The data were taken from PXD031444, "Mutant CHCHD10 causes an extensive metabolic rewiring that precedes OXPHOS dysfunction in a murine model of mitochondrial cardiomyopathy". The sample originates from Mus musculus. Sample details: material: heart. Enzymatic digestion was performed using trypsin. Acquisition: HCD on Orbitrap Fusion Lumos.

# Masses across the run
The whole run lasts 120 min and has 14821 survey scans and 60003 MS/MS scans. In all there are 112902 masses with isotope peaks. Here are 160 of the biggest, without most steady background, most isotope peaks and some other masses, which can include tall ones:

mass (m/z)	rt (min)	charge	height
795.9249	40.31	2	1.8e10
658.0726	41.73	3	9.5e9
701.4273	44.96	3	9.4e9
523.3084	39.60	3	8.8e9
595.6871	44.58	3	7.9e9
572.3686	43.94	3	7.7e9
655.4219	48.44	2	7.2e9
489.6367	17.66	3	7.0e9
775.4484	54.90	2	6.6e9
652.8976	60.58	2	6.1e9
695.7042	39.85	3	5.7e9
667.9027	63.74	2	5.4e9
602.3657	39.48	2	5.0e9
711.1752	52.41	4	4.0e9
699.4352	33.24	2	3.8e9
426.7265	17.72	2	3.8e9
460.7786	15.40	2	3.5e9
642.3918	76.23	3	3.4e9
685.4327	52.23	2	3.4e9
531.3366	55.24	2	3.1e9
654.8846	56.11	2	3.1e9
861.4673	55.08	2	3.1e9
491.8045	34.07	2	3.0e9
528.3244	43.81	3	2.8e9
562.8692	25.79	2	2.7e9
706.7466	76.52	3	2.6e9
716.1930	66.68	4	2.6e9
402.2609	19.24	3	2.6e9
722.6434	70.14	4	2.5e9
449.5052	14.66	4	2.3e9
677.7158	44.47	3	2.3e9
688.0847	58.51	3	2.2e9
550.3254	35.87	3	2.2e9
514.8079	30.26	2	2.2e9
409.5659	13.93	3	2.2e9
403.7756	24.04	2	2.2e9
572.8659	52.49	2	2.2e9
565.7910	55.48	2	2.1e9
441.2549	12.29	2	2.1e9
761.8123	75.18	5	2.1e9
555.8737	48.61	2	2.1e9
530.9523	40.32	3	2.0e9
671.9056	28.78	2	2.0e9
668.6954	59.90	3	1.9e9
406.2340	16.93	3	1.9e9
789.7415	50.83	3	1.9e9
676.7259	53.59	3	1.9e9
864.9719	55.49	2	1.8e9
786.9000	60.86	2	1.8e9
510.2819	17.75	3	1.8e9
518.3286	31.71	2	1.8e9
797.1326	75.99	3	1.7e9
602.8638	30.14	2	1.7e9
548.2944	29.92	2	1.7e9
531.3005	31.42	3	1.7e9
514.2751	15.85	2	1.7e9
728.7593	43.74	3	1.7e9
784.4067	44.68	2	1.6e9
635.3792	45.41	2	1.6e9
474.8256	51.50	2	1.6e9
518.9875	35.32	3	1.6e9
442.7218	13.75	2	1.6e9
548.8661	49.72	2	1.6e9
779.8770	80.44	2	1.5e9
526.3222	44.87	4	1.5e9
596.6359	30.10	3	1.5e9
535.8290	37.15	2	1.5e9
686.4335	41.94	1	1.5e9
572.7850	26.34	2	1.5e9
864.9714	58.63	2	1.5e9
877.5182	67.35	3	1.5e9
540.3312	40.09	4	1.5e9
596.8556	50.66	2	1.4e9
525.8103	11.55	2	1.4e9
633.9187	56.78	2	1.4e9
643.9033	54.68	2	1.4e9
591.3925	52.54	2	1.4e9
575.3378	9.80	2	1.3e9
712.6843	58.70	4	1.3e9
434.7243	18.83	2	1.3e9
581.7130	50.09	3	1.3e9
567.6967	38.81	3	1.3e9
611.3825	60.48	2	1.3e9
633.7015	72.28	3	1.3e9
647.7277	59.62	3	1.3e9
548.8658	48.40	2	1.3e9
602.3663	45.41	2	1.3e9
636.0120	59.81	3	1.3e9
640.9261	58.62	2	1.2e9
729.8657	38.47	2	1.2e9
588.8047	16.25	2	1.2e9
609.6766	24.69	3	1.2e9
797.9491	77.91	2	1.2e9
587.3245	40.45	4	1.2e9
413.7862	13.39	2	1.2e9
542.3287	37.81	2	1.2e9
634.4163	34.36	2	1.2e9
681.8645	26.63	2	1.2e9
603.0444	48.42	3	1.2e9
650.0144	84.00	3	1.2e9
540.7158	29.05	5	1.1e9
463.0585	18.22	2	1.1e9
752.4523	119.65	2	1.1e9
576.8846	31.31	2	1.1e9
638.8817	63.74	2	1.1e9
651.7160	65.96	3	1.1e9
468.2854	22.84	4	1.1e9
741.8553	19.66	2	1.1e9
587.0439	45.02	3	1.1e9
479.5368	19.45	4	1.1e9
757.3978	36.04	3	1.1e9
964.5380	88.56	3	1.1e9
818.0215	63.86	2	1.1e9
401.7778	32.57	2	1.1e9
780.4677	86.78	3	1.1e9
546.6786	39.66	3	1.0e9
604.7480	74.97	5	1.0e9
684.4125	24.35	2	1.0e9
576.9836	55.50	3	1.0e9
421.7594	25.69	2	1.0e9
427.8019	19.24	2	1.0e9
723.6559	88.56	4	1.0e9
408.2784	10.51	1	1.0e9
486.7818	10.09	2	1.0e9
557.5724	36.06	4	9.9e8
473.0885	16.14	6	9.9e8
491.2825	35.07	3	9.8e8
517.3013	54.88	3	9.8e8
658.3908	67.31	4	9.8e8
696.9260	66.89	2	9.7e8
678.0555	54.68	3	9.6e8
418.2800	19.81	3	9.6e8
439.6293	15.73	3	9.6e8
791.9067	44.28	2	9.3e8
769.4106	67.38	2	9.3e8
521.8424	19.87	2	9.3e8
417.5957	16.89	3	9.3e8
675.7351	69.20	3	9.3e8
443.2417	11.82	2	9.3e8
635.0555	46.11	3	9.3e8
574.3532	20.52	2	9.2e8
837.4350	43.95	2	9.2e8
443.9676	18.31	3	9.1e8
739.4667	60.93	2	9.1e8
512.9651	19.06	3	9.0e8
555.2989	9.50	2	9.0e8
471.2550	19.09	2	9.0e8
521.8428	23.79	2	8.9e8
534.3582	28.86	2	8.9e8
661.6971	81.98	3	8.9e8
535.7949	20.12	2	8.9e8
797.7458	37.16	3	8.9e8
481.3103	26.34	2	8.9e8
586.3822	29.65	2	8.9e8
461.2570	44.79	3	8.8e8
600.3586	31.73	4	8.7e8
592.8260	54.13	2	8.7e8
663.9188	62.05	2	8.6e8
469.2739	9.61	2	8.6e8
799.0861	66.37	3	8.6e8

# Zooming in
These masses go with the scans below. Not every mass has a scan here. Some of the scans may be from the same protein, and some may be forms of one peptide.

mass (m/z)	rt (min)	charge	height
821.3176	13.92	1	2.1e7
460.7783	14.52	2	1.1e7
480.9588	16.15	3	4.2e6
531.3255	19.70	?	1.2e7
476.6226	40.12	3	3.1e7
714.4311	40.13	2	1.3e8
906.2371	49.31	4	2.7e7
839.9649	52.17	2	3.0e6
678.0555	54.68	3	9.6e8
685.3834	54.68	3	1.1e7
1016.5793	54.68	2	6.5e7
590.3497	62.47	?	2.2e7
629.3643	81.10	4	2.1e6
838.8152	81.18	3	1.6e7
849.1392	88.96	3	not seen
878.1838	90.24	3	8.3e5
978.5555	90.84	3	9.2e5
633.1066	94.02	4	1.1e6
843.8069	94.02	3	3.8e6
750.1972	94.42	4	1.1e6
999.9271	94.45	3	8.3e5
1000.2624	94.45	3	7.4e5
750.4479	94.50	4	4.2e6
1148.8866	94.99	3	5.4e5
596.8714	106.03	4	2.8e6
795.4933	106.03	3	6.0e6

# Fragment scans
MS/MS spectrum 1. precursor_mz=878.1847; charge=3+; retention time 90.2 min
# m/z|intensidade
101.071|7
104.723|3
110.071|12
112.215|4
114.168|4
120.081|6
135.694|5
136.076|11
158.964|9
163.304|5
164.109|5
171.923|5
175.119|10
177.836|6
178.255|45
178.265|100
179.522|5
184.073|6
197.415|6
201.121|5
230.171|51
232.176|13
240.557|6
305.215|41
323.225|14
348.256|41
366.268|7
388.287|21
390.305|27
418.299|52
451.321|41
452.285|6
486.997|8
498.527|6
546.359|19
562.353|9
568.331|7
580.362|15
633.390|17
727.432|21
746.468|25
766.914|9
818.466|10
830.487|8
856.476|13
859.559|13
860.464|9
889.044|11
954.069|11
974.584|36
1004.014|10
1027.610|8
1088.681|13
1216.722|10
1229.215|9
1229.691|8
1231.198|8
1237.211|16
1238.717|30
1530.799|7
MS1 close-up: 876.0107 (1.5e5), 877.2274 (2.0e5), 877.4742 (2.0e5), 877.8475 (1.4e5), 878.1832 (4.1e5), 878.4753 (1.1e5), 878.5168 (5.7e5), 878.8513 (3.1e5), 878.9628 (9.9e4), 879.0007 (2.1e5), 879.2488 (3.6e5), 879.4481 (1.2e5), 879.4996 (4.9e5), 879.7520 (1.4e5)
Likeliest peptide: [TMTpro]-IQSLLDIQEK[TMTpro]EFEK[TMTpro] - 0.99
Source protein: Ubiquitin carboxyl-terminal hydrolase 7 (Usp7, Q6A4J8)
What each peak is:
418.299 b1
305.215 whole tag
451.321 y1
974.584 b6
390.305 a1
746.468 b4
727.432 y3
546.359 b2
633.390 b3
580.362 y2
859.559 b5
856.476 y4
889.044 b10++
562.353 y2-H2O
101.071 Q immonium
120.081 F immonium

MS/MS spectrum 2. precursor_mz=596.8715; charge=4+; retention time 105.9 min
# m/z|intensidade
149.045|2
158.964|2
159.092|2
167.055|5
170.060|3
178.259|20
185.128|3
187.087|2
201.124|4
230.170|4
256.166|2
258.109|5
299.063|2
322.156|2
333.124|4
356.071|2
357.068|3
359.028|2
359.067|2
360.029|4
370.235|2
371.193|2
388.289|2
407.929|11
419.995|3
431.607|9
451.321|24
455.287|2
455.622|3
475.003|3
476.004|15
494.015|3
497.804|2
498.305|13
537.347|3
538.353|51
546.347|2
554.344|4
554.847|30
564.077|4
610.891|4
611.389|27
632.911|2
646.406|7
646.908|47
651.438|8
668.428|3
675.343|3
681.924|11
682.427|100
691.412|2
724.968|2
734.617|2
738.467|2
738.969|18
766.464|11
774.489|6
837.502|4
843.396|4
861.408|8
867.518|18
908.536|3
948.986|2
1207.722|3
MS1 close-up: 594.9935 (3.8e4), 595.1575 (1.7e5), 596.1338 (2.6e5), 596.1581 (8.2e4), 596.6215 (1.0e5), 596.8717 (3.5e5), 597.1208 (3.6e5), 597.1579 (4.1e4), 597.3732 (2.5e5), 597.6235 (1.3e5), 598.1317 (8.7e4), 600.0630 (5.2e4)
Likeliest peptide: [TMTpro]-EK[TMTpro]EILAAIAADLSK[TMTpro] - 0.99
Source protein: Aldehyde dehydrogenase family 3 member A2 (Aldh3a2, P47740)
What each peak is:
682.427 b7++
538.353 y2
646.908 b6++
554.847 b4++
611.389 b5++
451.321 y1
738.969 b8++
867.518 b11++
498.305 b3++
766.464 y4
651.438 y3
774.489 b9++
258.109 internal-AAD
837.502 y5
201.124 internal-LS
908.536 y6
185.128 internal-LA
256.166 internal-LAA
371.193 internal-IAAD

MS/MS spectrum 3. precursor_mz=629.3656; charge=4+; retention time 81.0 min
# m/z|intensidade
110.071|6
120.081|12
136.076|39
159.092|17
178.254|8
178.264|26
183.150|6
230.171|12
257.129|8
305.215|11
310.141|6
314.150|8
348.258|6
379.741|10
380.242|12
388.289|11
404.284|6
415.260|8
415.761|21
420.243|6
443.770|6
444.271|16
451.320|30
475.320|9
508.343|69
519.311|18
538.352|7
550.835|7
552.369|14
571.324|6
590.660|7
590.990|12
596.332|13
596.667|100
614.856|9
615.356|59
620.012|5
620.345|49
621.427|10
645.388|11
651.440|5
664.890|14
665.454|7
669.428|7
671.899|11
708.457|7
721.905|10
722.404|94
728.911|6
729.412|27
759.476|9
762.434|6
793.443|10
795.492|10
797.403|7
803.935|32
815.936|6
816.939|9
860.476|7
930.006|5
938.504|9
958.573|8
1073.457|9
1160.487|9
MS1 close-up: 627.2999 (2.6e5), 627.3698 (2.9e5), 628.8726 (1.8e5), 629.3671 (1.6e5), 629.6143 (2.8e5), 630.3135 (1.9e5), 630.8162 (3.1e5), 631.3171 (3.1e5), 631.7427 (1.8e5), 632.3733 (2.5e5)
Likeliest peptide: [TMTpro]-DVYDK[TMTpro]VDYLSSLGK[TMTpro] - 0.99
Source protein: Flotillin-2 (Flot2, Q60634)
What each peak is:
722.404 b7++
508.343 y2
615.356 b5++
136.076 Y immonium
803.935 b8++
451.320 y1
519.311 b2
664.890 b6++
305.215 whole tag
795.492 y5
621.427 y3
938.504 b11-H2O++
860.476 b9++
797.403 b4
708.457 y4
762.434 internal-DK[TMTpro]VD
420.243 b1

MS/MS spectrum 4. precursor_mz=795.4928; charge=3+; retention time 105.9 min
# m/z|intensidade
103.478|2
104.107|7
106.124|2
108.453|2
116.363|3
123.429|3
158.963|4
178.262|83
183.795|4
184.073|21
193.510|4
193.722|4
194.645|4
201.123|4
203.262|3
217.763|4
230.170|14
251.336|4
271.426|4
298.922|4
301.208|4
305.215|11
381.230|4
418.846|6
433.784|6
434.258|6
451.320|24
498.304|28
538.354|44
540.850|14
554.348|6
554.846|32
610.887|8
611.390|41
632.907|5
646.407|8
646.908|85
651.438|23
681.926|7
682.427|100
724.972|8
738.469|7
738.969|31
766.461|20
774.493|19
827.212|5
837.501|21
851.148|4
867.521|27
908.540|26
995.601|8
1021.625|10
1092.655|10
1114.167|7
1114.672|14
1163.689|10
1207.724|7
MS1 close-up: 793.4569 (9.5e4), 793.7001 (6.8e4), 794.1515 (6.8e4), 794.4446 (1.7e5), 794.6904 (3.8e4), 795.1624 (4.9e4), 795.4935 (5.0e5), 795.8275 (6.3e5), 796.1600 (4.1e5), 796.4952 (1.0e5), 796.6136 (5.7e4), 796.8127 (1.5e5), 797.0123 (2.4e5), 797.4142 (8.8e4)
The same neutral mass as scan 2, at another charge and at about the same time. The peaks in common include that scan's b9++, b11++, y1, y2, y3, y4, y5 and y6.
Likeliest peptide: [TMTpro]-EK[TMTpro]EILAAIAADLSK[TMTpro] - 0.99
Source protein: Aldehyde dehydrogenase family 3 member A2 (Aldh3a2, P47740)
What each peak is:
682.427 b7++
646.908 b6++
538.354 y2
611.390 b5++
554.846 b4++
738.969 b8++
498.304 b3++
867.521 b11++
908.540 y6
451.320 y1
651.438 y3
837.501 y5
766.461 y4
774.493 b9++
305.215 whole tag
1021.625 y7
1092.655 y8
1163.689 y9
995.601 b3
434.258 b1
433.784 b2++
201.123 internal-LS

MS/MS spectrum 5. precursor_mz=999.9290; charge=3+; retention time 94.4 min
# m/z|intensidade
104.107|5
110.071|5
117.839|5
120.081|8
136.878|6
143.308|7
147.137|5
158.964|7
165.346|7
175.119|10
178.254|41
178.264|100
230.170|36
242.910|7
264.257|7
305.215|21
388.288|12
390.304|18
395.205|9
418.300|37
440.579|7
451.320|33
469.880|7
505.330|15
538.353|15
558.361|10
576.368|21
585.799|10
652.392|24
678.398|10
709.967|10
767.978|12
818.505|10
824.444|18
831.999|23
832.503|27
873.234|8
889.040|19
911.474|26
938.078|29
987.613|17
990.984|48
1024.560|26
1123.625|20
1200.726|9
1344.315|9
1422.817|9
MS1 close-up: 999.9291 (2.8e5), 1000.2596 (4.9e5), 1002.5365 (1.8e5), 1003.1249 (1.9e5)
Likeliest peptide: [TMTpro]-ISAPLTK[TMTpro]VDEIVVLSGDNSK[TMTpro] - 0.99
Source protein: Flotillin-2 (Flot2, Q60634)
What each peak is:
418.300 b1
451.320 y1
938.078 b12++
832.503 b10++ M+1
1024.560 y7
911.474 y6
652.392 y3
831.999 b10++
576.368 b3
305.215 whole tag
1123.625 y8
824.444 y5
390.304 a1
987.613 b13++
505.330 b2
538.353 y2
709.967 b8++
558.361 b3-H2O

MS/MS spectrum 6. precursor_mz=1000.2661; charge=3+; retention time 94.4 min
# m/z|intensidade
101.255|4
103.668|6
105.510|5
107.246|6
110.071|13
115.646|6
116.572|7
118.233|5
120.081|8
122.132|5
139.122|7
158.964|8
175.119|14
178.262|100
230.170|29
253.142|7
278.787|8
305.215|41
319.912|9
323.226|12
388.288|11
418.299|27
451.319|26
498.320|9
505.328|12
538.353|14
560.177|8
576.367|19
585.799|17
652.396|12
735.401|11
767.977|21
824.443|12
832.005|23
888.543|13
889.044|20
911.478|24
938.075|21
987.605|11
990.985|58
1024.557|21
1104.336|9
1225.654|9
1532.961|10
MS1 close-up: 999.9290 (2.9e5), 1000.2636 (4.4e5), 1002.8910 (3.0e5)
Likeliest peptide: [TMTpro]-ISAPLTK[TMTpro]VDEIVVLSGDNSK[TMTpro] via the M+1 peak - 0.99
Source protein: Flotillin-2 (Flot2, Q60634)
What each peak is:
305.215 whole tag
418.299 b1
451.319 y1
911.478 y6
832.005 b10++
938.075 b12++
1024.557 y7
889.044 b11++ M+1
576.367 b3
538.353 y2
888.543 b11++
505.328 b2
824.443 y5
652.396 y3
987.605 b13++

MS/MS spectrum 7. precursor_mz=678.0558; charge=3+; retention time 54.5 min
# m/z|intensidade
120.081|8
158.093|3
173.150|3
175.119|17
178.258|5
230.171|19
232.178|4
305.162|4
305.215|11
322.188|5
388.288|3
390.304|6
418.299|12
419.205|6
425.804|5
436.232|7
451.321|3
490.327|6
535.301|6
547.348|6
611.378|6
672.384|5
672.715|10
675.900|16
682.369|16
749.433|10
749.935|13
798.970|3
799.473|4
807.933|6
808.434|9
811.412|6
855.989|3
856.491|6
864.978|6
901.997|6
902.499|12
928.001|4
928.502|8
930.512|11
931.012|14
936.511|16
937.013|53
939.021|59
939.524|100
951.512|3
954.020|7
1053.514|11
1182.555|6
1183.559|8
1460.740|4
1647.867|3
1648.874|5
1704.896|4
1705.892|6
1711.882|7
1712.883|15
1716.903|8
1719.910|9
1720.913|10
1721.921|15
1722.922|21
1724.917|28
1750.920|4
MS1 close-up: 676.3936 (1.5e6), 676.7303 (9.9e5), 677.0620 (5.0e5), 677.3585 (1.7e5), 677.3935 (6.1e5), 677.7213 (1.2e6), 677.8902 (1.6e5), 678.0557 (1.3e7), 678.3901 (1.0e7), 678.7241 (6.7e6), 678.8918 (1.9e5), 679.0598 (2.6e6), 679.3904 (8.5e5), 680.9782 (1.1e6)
Likeliest peptide: [TMTpro]-LK[TMTpro]ENQEFVNFR - 0.99
Source protein: Protein NipSnap homolog 2 (Nipsnap2, O55126)
What each peak is:
175.119 y1
675.900 b6++
682.369 y5
749.935 b7++ M+1
418.299 b1
305.215 whole tag
1053.514 y8
749.433 b7++
672.715 precursor-NH3+++ M+1
808.434 y10++ M+1
120.081 F immonium
1183.559 y9 M+1
436.232 y3
1182.555 y9
856.491 b9++ M+1
811.412 y6
547.348 b4++
490.327 b3++
419.205 y3-NH3
611.378 b5++
390.304 a1
807.933 y10++
535.301 y4
322.188 y2
425.804 b2++
672.384 precursor-NH3+++
799.473 b8++ M+1
305.162 y2-NH3
855.989 b9++
798.970 b8++
158.093 y1-NH3

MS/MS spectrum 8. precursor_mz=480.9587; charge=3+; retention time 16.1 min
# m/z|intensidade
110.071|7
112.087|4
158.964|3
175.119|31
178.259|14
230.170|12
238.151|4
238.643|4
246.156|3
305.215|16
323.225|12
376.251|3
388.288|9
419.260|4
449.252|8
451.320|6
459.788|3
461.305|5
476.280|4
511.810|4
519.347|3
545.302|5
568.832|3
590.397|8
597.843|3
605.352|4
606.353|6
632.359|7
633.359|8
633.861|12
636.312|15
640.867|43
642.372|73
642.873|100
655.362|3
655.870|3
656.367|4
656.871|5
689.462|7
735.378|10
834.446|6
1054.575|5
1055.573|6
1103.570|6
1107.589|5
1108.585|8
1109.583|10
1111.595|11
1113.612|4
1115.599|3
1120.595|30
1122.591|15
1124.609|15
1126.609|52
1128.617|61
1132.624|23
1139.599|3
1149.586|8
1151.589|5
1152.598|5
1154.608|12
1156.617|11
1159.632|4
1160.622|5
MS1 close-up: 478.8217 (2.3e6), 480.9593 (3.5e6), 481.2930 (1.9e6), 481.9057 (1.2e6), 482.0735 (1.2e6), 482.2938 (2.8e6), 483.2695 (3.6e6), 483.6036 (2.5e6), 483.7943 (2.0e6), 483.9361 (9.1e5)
Likeliest peptide: [TMTpro]-NGC[Carbamidomethyl]VVK[TMTpro]R - 0.90
Source protein: Phospholipid hydroperoxide glutathione peroxidase GPX4 (Gpx4, O70325)
What each peak is:
175.119 y1
305.215 whole tag
636.312 b3
735.378 b4
590.397 y2-NH3
689.462 y3-NH3
834.446 b5
476.280 b2
511.810 y6++
112.087 R-NH3 immonium
419.260 b1

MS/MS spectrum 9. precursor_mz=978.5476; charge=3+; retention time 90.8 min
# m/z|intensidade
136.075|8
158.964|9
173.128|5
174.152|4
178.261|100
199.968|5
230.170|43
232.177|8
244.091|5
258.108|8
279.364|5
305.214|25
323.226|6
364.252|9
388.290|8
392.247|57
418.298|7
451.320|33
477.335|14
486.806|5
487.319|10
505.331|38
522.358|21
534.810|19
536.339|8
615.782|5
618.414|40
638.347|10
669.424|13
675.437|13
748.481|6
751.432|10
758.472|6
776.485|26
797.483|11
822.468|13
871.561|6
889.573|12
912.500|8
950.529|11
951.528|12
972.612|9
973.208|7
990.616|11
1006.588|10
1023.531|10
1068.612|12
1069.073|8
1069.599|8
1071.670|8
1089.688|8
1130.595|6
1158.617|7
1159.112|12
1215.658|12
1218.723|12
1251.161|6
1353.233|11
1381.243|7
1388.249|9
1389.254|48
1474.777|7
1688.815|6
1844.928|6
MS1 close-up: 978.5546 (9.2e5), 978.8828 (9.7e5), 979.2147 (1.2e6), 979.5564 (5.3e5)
Likeliest peptide: [TMTpro]-SILGTLTVEQIYQDRDQFAK[TMTpro] - 0.99
Source protein: Flotillin-2 (Flot2, Q60634)
What each peak is:
392.247 b1
618.414 b3
505.331 b2
451.320 y1
776.485 b5
305.214 whole tag
522.358 y2
534.810 y6++
477.335 a2
675.437 b4
669.424 y3
1218.723 b9
1068.612 y6
1159.112 y17++ M+1
889.573 b6
990.616 b7
797.483 y4
487.319 b2-H2O
972.612 b7-H2O
364.252 a1
912.500 y5
1069.073 b16++
258.108 internal-EQ
1071.670 b8-H2O
136.075 Y immonium
1089.688 b8
1474.777 y9
1158.617 y17++
758.472 b5-H2O
1844.928 y12
871.561 b6-H2O
244.091 internal-QD

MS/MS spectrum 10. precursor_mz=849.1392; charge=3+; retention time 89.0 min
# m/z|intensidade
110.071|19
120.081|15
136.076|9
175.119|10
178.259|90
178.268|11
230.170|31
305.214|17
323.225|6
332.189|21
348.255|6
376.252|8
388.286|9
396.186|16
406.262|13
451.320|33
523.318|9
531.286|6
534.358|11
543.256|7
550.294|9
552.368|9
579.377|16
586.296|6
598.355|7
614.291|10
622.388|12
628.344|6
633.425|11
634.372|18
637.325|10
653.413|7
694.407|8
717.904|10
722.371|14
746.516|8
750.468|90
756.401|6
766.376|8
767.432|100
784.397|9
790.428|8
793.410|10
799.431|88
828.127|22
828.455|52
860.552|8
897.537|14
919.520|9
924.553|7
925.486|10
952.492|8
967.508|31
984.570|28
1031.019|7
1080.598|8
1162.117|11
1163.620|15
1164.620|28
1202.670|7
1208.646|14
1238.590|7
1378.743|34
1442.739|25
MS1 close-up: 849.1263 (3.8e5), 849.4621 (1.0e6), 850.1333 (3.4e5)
Likeliest peptide: [TMTpro]-AFVTEDIQLYHNLVM[Oxidation]K[TMTpro] - 0.99
Source protein: Selenoprotein M (Selenom, Q8VHC3)
What each peak is:
451.320 y1
967.508 b6
110.071 H immonium
305.214 whole tag
120.081 F immonium
1208.646 b8
622.388 b3
534.358 y2-CH4SO
633.425 y3-CH4SO
523.318 b2
136.076 Y immonium
376.252 b1
860.552 y5-CH4SO
1080.598 b7
598.355 y2
924.553 y5
348.255 a1

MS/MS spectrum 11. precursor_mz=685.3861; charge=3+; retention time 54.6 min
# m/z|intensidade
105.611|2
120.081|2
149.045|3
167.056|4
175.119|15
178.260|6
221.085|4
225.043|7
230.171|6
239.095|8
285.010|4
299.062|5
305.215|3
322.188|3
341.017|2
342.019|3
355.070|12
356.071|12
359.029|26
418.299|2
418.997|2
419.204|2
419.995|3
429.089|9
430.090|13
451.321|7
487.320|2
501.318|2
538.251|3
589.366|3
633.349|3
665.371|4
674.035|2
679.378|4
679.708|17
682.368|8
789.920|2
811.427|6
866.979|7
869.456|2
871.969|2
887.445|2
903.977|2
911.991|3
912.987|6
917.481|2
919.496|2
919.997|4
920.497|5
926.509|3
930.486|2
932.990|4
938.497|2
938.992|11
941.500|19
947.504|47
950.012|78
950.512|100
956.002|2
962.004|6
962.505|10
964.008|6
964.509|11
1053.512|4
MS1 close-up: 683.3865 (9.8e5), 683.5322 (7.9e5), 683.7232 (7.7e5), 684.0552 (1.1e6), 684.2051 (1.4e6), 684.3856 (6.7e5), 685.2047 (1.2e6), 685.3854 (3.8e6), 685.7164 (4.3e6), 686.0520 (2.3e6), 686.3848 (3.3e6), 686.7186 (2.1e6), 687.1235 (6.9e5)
Likeliest peptide: [TMTpro]-LK[TMTpro]ENQEFVNFR, carrying a sodium ion in place of a proton (+21.982 Da) at an undetermined site - 0.35
Source protein: Protein NipSnap homolog 2 (Nipsnap2, O55126), if the peptide is right
What each peak is:
679.708 precursor-NH3+++
175.119 y1
682.368 y5
866.979 b9++
679.378 precursor-H2O+++
1053.512 y8
305.215 whole tag
322.188 y2
120.081 F immonium
501.318 b3++
419.204 y3-NH3
418.299 b1

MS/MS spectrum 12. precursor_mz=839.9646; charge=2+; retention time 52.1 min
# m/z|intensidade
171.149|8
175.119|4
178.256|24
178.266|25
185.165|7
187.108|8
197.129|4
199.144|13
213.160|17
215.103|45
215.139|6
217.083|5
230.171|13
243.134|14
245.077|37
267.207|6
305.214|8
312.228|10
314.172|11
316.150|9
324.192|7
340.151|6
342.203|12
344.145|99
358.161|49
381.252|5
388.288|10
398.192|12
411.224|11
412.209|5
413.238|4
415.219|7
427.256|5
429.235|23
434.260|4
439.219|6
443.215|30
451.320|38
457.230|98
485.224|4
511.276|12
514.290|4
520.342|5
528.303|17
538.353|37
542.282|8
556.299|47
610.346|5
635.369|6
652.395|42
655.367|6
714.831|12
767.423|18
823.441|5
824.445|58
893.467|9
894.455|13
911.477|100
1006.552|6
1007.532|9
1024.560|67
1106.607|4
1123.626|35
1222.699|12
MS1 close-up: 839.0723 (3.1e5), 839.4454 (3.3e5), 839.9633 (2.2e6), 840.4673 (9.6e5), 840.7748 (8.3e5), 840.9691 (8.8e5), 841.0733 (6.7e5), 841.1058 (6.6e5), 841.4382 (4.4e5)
Against scan 5, this peptide measures about 1318.85 Da lighter. The peaks in common include that scan's y1, y2, y3, y5, y6, y7 and y8.
Likeliest peptide: VDEIVVLSGDNSK[TMTpro] - 0.99
Source protein: Flotillin-2 (Flot2, Q60634)
What each peak is:
911.477 y6
344.145 b3
457.230 b4
1024.560 y7
824.445 y5
358.161 internal-DEI
556.299 b5
215.103 b2
652.395 y3
451.320 y1
538.353 y2
245.077 internal-DE
1123.626 y8
429.235 a4
767.423 y4
213.160 internal-IV
528.303 a5
243.134 internal-EI
199.144 internal-VV
894.455 y6-NH3
1222.699 y9
342.203 internal-EIV
312.228 internal-IVV
1007.532 y7-NH3
316.150 a3
893.467 y6-H2O
305.214 whole tag
171.149 internal-VV-CO
187.108 a2
185.165 internal-IV-CO
324.192 internal-EIV-H2O
340.151 internal-DEI-H2O
635.369 y3-NH3
439.219 b4-H2O
655.367 b6
215.139 internal-EI-CO
1006.552 y7-H2O
217.083 internal-DE-CO
520.342 y2-H2O
1106.607 y8-NH3

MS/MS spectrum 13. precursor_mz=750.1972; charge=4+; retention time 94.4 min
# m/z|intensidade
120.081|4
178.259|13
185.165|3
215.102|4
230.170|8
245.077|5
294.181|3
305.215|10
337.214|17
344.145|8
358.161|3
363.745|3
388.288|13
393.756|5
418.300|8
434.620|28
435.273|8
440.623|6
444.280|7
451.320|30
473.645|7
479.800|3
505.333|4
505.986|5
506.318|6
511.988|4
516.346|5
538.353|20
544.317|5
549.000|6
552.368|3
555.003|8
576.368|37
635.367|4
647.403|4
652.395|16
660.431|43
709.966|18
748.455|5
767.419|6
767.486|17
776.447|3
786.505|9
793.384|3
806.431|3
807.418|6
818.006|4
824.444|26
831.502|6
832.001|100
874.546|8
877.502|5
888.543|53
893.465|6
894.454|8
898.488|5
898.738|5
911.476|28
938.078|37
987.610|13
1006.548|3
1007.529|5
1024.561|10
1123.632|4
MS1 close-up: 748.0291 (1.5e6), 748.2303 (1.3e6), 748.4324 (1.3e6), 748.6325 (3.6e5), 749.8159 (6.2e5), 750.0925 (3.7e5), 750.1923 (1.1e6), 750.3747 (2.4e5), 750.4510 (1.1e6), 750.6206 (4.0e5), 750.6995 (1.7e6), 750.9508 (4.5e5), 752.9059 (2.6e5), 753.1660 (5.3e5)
Same neutral mass as scan 5, at another charge and at about the same time. Shared peaks include that scan's b13++, y1, y2, y3, y5, y6, y7 and y8.
Likeliest peptide: [TMTpro]-ISAPLTK[TMTpro]VDEIVVLSGDNSK[TMTpro] - 0.99
Source protein: Flotillin-2 (Flot2, Q60634)
What each peak is:
832.001 b10++
888.543 b11++
660.431 b7++
576.368 b3
938.078 b12++
451.320 y1
911.476 y6
824.444 y5
538.353 y2
709.966 b8++
767.486 b9++
652.395 y3
987.610 b13++
305.215 whole tag
1024.561 y7
786.505 b5
894.454 y6-NH3
418.300 b1
344.145 internal-VDE
767.419 y4
807.418 y5-NH3
893.465 y6-H2O
748.455 internal-TK[TMTpro]VD
245.077 internal-DE
1007.529 y7-NH3
635.367 y3-NH3
505.333 b2
215.102 internal-VD
1123.632 y8
647.403 internal-K[TMTpro]VD
806.431 y5-H2O
776.447 internal-K[TMTpro]VDE
1006.548 y7-H2O
358.161 internal-DEI

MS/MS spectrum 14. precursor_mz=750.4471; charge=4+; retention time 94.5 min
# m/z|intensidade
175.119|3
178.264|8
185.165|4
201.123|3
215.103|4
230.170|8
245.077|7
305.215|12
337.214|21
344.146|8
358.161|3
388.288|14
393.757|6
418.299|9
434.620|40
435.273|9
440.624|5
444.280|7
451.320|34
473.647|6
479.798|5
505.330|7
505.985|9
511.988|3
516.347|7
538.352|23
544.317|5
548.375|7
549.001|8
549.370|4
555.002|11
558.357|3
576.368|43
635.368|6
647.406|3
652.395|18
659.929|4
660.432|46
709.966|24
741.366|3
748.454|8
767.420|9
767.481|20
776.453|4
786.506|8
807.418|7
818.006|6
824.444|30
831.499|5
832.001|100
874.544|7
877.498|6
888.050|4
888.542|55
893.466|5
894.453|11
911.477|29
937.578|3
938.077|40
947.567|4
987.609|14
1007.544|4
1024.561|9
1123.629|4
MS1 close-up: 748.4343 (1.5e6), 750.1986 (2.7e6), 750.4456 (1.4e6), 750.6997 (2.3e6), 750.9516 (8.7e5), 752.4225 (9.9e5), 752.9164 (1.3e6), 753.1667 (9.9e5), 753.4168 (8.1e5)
Likeliest peptide: [TMTpro]-ISAPLTK[TMTpro]VDEIVVLSGDNSK[TMTpro] via the M+1 peak - 0.99
Source protein: Flotillin-2 (Flot2, Q60634)
What each peak is:
832.001 b10++
888.542 b11++
660.432 b7++
576.368 b3
938.077 b12++
451.320 y1
824.444 y5
911.477 y6
709.966 b8++
538.352 y2
767.481 b9++
652.395 y3
987.609 b13++
305.215 whole tag
894.453 y6-NH3
418.299 b1
1024.561 y7
767.420 y4
786.506 b5
344.146 internal-VDE
748.454 internal-TK[TMTpro]VD
548.375 a3
245.077 internal-DE
505.330 b2
807.418 y5-NH3
635.368 y3-NH3
893.466 y6-H2O
776.453 internal-K[TMTpro]VDE
1123.629 y8
215.103 internal-VD
358.161 internal-DEI
201.123 internal-LS
558.357 b3-H2O
647.406 internal-K[TMTpro]VD

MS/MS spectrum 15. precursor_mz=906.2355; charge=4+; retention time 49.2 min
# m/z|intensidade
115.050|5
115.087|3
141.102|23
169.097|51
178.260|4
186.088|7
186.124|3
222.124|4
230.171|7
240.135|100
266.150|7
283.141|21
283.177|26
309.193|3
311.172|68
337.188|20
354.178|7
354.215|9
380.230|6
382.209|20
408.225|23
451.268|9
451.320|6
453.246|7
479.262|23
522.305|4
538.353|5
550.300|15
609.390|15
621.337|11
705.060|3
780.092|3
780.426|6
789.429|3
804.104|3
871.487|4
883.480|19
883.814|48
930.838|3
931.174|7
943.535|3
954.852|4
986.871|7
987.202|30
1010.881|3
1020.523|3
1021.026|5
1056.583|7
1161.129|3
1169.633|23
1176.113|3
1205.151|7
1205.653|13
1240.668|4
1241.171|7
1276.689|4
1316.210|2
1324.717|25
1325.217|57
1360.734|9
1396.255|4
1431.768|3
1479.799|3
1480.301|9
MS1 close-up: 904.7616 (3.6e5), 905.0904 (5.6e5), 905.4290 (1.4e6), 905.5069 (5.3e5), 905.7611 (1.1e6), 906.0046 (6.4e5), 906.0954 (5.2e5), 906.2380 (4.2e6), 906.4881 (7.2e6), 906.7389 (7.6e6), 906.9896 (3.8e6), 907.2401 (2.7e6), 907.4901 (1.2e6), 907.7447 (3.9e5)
Likeliest peptide: no peptide assigned

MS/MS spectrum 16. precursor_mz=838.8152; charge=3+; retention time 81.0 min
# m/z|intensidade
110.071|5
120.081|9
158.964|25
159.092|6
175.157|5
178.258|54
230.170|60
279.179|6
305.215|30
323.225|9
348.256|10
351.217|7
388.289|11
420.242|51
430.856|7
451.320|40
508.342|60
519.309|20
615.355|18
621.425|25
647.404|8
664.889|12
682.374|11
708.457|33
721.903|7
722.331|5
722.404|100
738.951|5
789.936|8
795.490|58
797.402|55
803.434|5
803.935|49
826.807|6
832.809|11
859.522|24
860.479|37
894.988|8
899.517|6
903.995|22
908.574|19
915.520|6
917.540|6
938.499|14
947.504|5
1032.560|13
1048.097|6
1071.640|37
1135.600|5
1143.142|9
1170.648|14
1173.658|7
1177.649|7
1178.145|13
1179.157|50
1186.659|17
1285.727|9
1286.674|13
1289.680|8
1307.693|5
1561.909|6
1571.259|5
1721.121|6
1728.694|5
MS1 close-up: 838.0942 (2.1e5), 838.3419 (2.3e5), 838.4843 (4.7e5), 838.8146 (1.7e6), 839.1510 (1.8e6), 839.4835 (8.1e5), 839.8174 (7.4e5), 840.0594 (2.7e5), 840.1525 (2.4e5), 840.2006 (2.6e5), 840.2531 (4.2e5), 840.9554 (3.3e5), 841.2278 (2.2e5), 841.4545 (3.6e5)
The same neutral mass as scan 3, at another charge and at about the same time. The peaks in common include that scan's b7++, b8++, b9++, y1, y2, y3, y4 and y5.
Likeliest peptide: [TMTpro]-DVYDK[TMTpro]VDYLSSLGK[TMTpro] - 0.99
Source protein: Flotillin-2 (Flot2, Q60634)
What each peak is:
722.404 b7++
508.342 y2
795.490 y5
797.402 b4
420.242 b1
803.935 b8++
451.320 y1
860.479 b9++
1071.640 y7
708.457 y4
305.215 whole tag
621.425 y3
859.522 y10++
903.995 b10++
519.309 b2
908.574 y6
615.355 b5++
1186.659 y8
938.499 b11-H2O++
1032.560 b13++
664.889 b6++
832.809 precursor-H2O+++
682.374 b3
1285.727 y9
894.988 b10-H2O++
647.404 internal-DK[TMTpro]V
1048.097 y13++
947.504 b11++

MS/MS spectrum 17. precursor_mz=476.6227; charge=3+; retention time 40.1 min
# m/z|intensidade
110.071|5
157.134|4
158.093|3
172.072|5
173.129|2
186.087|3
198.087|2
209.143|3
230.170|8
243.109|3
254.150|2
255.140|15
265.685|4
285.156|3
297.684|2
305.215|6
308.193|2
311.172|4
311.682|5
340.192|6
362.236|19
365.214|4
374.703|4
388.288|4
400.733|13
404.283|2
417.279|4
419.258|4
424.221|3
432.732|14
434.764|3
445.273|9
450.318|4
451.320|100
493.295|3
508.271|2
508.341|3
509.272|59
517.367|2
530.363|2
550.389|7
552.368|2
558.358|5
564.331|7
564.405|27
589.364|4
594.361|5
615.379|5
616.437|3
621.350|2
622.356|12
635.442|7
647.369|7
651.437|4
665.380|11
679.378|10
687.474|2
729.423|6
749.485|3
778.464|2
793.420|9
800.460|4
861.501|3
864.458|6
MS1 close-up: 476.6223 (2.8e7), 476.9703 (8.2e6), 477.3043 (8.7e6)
Likeliest peptide: [TMTpro]-GM[Oxidation]LGNAIK[TMTpro] - 0.99
Source protein: Phospholipid hydroperoxide glutathione peroxidase GPX4 (Gpx4, O70325)
What each peak is:
451.320 y1
509.272 b2
564.405 y2
362.236 b1
622.356 b3
679.378 b4
793.420 b5
445.273 b2-CH4SO
635.442 y3
864.458 b6
305.215 whole tag
729.423 b5-CH4SO
615.379 b4-CH4SO
172.072 internal-GN
558.358 b3-CH4SO
594.361 a3
800.460 b6-CH4SO
243.109 internal-GNA
749.485 y4
285.156 internal-LGN
186.087 internal-NA
158.093 internal-NA-CO

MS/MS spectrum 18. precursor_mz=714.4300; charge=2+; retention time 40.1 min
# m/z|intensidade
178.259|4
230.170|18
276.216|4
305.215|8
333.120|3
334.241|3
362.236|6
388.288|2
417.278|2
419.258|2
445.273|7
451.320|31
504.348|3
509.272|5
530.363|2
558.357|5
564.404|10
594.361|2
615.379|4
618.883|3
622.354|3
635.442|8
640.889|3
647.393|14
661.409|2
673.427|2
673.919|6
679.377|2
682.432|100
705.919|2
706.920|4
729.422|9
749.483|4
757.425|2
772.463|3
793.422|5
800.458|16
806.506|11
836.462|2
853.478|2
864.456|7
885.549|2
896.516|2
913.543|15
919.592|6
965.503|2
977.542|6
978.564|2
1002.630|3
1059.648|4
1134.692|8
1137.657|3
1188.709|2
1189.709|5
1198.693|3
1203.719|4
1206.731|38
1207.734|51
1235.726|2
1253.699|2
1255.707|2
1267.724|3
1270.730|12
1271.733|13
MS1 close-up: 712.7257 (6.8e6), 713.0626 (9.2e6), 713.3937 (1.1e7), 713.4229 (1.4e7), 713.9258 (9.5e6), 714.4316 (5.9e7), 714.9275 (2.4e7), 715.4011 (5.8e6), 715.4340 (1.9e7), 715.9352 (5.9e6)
The same neutral mass as scan 17, at another charge and at about the same time. Recurring here: that scan's b3, b4, b5, b6, y1, y2, y3 and y4.
Likeliest peptide: [TMTpro]-GM[Oxidation]LGNAIK[TMTpro] - 0.99
Source protein: Phospholipid hydroperoxide glutathione peroxidase GPX4 (Gpx4, O70325)
What each peak is:
682.432 precursor-CH4SO++
451.320 y1
800.458 b6-CH4SO
913.543 b7-CH4SO
806.506 y5
564.404 y2
729.422 b5-CH4SO
635.442 y3
305.215 whole tag
864.456 b6
445.273 b2-CH4SO
362.236 b1
977.542 b7
919.592 y6
793.422 b5
509.272 b2
558.357 b3-CH4SO
749.483 y4
615.379 b4-CH4SO
334.241 a1
1002.630 y7-CH4SO
622.354 b3
594.361 a3
705.919 precursor-NH3++
836.462 a6
679.377 b4

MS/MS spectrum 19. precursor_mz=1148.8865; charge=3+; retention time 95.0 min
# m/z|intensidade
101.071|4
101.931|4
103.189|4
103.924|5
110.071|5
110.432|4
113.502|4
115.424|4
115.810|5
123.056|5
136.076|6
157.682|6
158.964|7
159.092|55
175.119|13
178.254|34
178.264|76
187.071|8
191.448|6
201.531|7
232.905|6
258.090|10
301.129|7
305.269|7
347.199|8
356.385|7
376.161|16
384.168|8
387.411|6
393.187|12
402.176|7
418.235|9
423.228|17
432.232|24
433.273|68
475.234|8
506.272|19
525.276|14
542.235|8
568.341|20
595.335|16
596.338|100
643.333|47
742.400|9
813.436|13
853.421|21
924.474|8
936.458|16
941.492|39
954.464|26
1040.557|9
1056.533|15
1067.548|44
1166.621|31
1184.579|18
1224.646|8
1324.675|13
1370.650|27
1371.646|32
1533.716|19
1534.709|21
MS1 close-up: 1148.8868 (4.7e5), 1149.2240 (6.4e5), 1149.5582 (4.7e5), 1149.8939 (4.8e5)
Likeliest peptide: [TMTpro]-QYPC[Carbamidomethyl]TLVGTWNTWYGEQDQAVHLW[Dioxidation]R - 0.90
Source protein: Protein NipSnap homolog 2 (Nipsnap2, O55126)
What each peak is:
596.338 b2
433.273 b1
159.092 W immonium
643.333 y4
1067.548 b6
941.492 y7
1371.646 y11 M+1
1166.621 b7
1370.650 y11
954.464 b5
853.421 b4
1534.709 y12 M+1
568.341 a2
1533.716 y12
506.272 y3
1184.579 y9
376.161 y2-NH3
936.458 b5-H2O
1056.533 y8
1324.675 b9
813.436 y6
175.119 y1
393.187 y2
258.090 internal-PC[Carbamidomethyl]
742.400 y5
924.474 y7-NH3
187.071 internal-GE
384.168 internal-TWN-H2O
402.176 internal-TWN
301.129 internal-WN
136.076 Y immonium
110.071 H immonium
101.071 Q immonium

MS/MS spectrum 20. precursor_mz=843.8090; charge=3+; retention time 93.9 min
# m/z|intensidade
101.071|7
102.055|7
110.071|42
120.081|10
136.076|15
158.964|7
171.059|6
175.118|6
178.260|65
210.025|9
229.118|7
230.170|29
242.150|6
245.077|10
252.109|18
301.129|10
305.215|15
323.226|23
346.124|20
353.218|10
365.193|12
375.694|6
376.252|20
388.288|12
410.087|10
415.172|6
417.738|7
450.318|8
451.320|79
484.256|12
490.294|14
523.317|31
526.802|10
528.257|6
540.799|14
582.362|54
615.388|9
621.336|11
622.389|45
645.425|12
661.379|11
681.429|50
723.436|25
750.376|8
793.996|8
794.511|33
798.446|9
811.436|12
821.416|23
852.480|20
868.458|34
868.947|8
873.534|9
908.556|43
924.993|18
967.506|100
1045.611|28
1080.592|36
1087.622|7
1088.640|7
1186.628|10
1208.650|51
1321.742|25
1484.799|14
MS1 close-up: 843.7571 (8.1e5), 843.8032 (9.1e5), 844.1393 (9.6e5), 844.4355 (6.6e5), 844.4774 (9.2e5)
Relative to scan 10, this peptide measures about 15.99 Da lighter. The peaks in common include that scan's b1, b2, b3, b6, b7, b8 and y1. Moved by the same mass: scan 10's y2 to 582.362, y5 to 908.556.
Likeliest peptide: [TMTpro]-AFVTEDIQLYHNLVMK[TMTpro] - 0.99
Source protein: Selenoprotein M (Selenom, Q8VHC3)
What each peak is:
967.506 b6
451.320 y1
582.362 y2
1208.650 b8
681.429 y3
622.389 b3
908.556 y5
110.071 H immonium
1080.592 b7
868.458 b12++
794.511 y4
523.317 b2
1045.611 y6
723.436 b4
1321.742 b9
376.252 b1
346.124 internal-TED
852.480 b5
252.109 internal-HN
924.993 b13++
136.076 Y immonium
305.215 whole tag
1484.799 b10
365.193 internal-HNL
811.436 b11++
661.379 y8++
245.077 internal-ED
301.129 internal-YH
120.081 F immonium
102.055 E immonium
101.071 Q immonium
229.118 internal-DI
242.150 internal-IQ
415.172 internal-YHN
528.257 internal-LYHN

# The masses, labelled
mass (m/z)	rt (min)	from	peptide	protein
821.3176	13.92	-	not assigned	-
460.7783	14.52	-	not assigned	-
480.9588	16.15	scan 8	[TMTpro]-NGC[Carbamidomethyl]VVK[TMTpro]R	Gpx4
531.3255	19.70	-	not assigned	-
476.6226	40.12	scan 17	[TMTpro]-GM[Oxidation]LGNAIK[TMTpro]	Gpx4
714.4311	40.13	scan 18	[TMTpro]-GM[Oxidation]LGNAIK[TMTpro]	Gpx4
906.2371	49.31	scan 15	not assigned	-
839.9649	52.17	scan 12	VDEIVVLSGDNSK[TMTpro]	Flot2
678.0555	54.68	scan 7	[TMTpro]-LK[TMTpro]ENQEFVNFR	Nipsnap2
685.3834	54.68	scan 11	[TMTpro]-LK[TMTpro]ENQEFVNFR + a sodium ion in place of a proton (+21.982 Da) (site open) (only a guess)	Nipsnap2, if the peptide is right
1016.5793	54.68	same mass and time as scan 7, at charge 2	[TMTpro]-LK[TMTpro]ENQEFVNFR	Nipsnap2
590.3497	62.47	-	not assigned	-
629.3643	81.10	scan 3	[TMTpro]-DVYDK[TMTpro]VDYLSSLGK[TMTpro]	Flot2
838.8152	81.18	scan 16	[TMTpro]-DVYDK[TMTpro]VDYLSSLGK[TMTpro]	Flot2
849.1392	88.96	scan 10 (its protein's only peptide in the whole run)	[TMTpro]-AFVTEDIQLYHNLVM[Oxidation]K[TMTpro]	Selenom (rests on one peptide)
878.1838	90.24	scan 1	[TMTpro]-IQSLLDIQEK[TMTpro]EFEK[TMTpro]	Usp7
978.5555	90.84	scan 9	[TMTpro]-SILGTLTVEQIYQDRDQFAK[TMTpro]	Flot2
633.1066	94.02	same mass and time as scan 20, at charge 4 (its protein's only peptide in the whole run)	[TMTpro]-AFVTEDIQLYHNLVMK[TMTpro]	Selenom (rests on one peptide)
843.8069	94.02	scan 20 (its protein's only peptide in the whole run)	[TMTpro]-AFVTEDIQLYHNLVMK[TMTpro]	Selenom (rests on one peptide)
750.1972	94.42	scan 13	[TMTpro]-ISAPLTK[TMTpro]VDEIVVLSGDNSK[TMTpro]	Flot2
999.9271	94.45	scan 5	[TMTpro]-ISAPLTK[TMTpro]VDEIVVLSGDNSK[TMTpro]	Flot2
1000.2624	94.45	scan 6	[TMTpro]-ISAPLTK[TMTpro]VDEIVVLSGDNSK[TMTpro] via the M+1 peak	Flot2
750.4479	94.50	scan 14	[TMTpro]-ISAPLTK[TMTpro]VDEIVVLSGDNSK[TMTpro] via the M+1 peak	Flot2
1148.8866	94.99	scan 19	[TMTpro]-QYPC[Carbamidomethyl]TLVGTWNTWYGEQDQAVHLW[Dioxidation]R	Nipsnap2
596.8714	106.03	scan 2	[TMTpro]-EK[TMTpro]EILAAIAADLSK[TMTpro]	Aldh3a2
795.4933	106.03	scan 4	[TMTpro]-EK[TMTpro]EILAAIAADLSK[TMTpro]	Aldh3a2

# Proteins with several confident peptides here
- Scans 3, 5, 6, 9, 12, 13, 14 and 16: 4 peptides of Flotillin-2 (Flot2, Q60634). These scans cover residues 113-132, 156-169 and 371-390 of its 428 residues.
- Scans 7 and 19: 2 peptides of Protein NipSnap homolog 2 (Nipsnap2, O55126). These scans cover residues 100-124 and 139-149 of its 281 residues. Scan 11 may belong here too.
- Scans 8, 17 and 18: 2 peptides of Phospholipid hydroperoxide glutathione peroxidase GPX4 (Gpx4, O70325). These scans cover residues 155-162 and 173-179 of its 197 residues.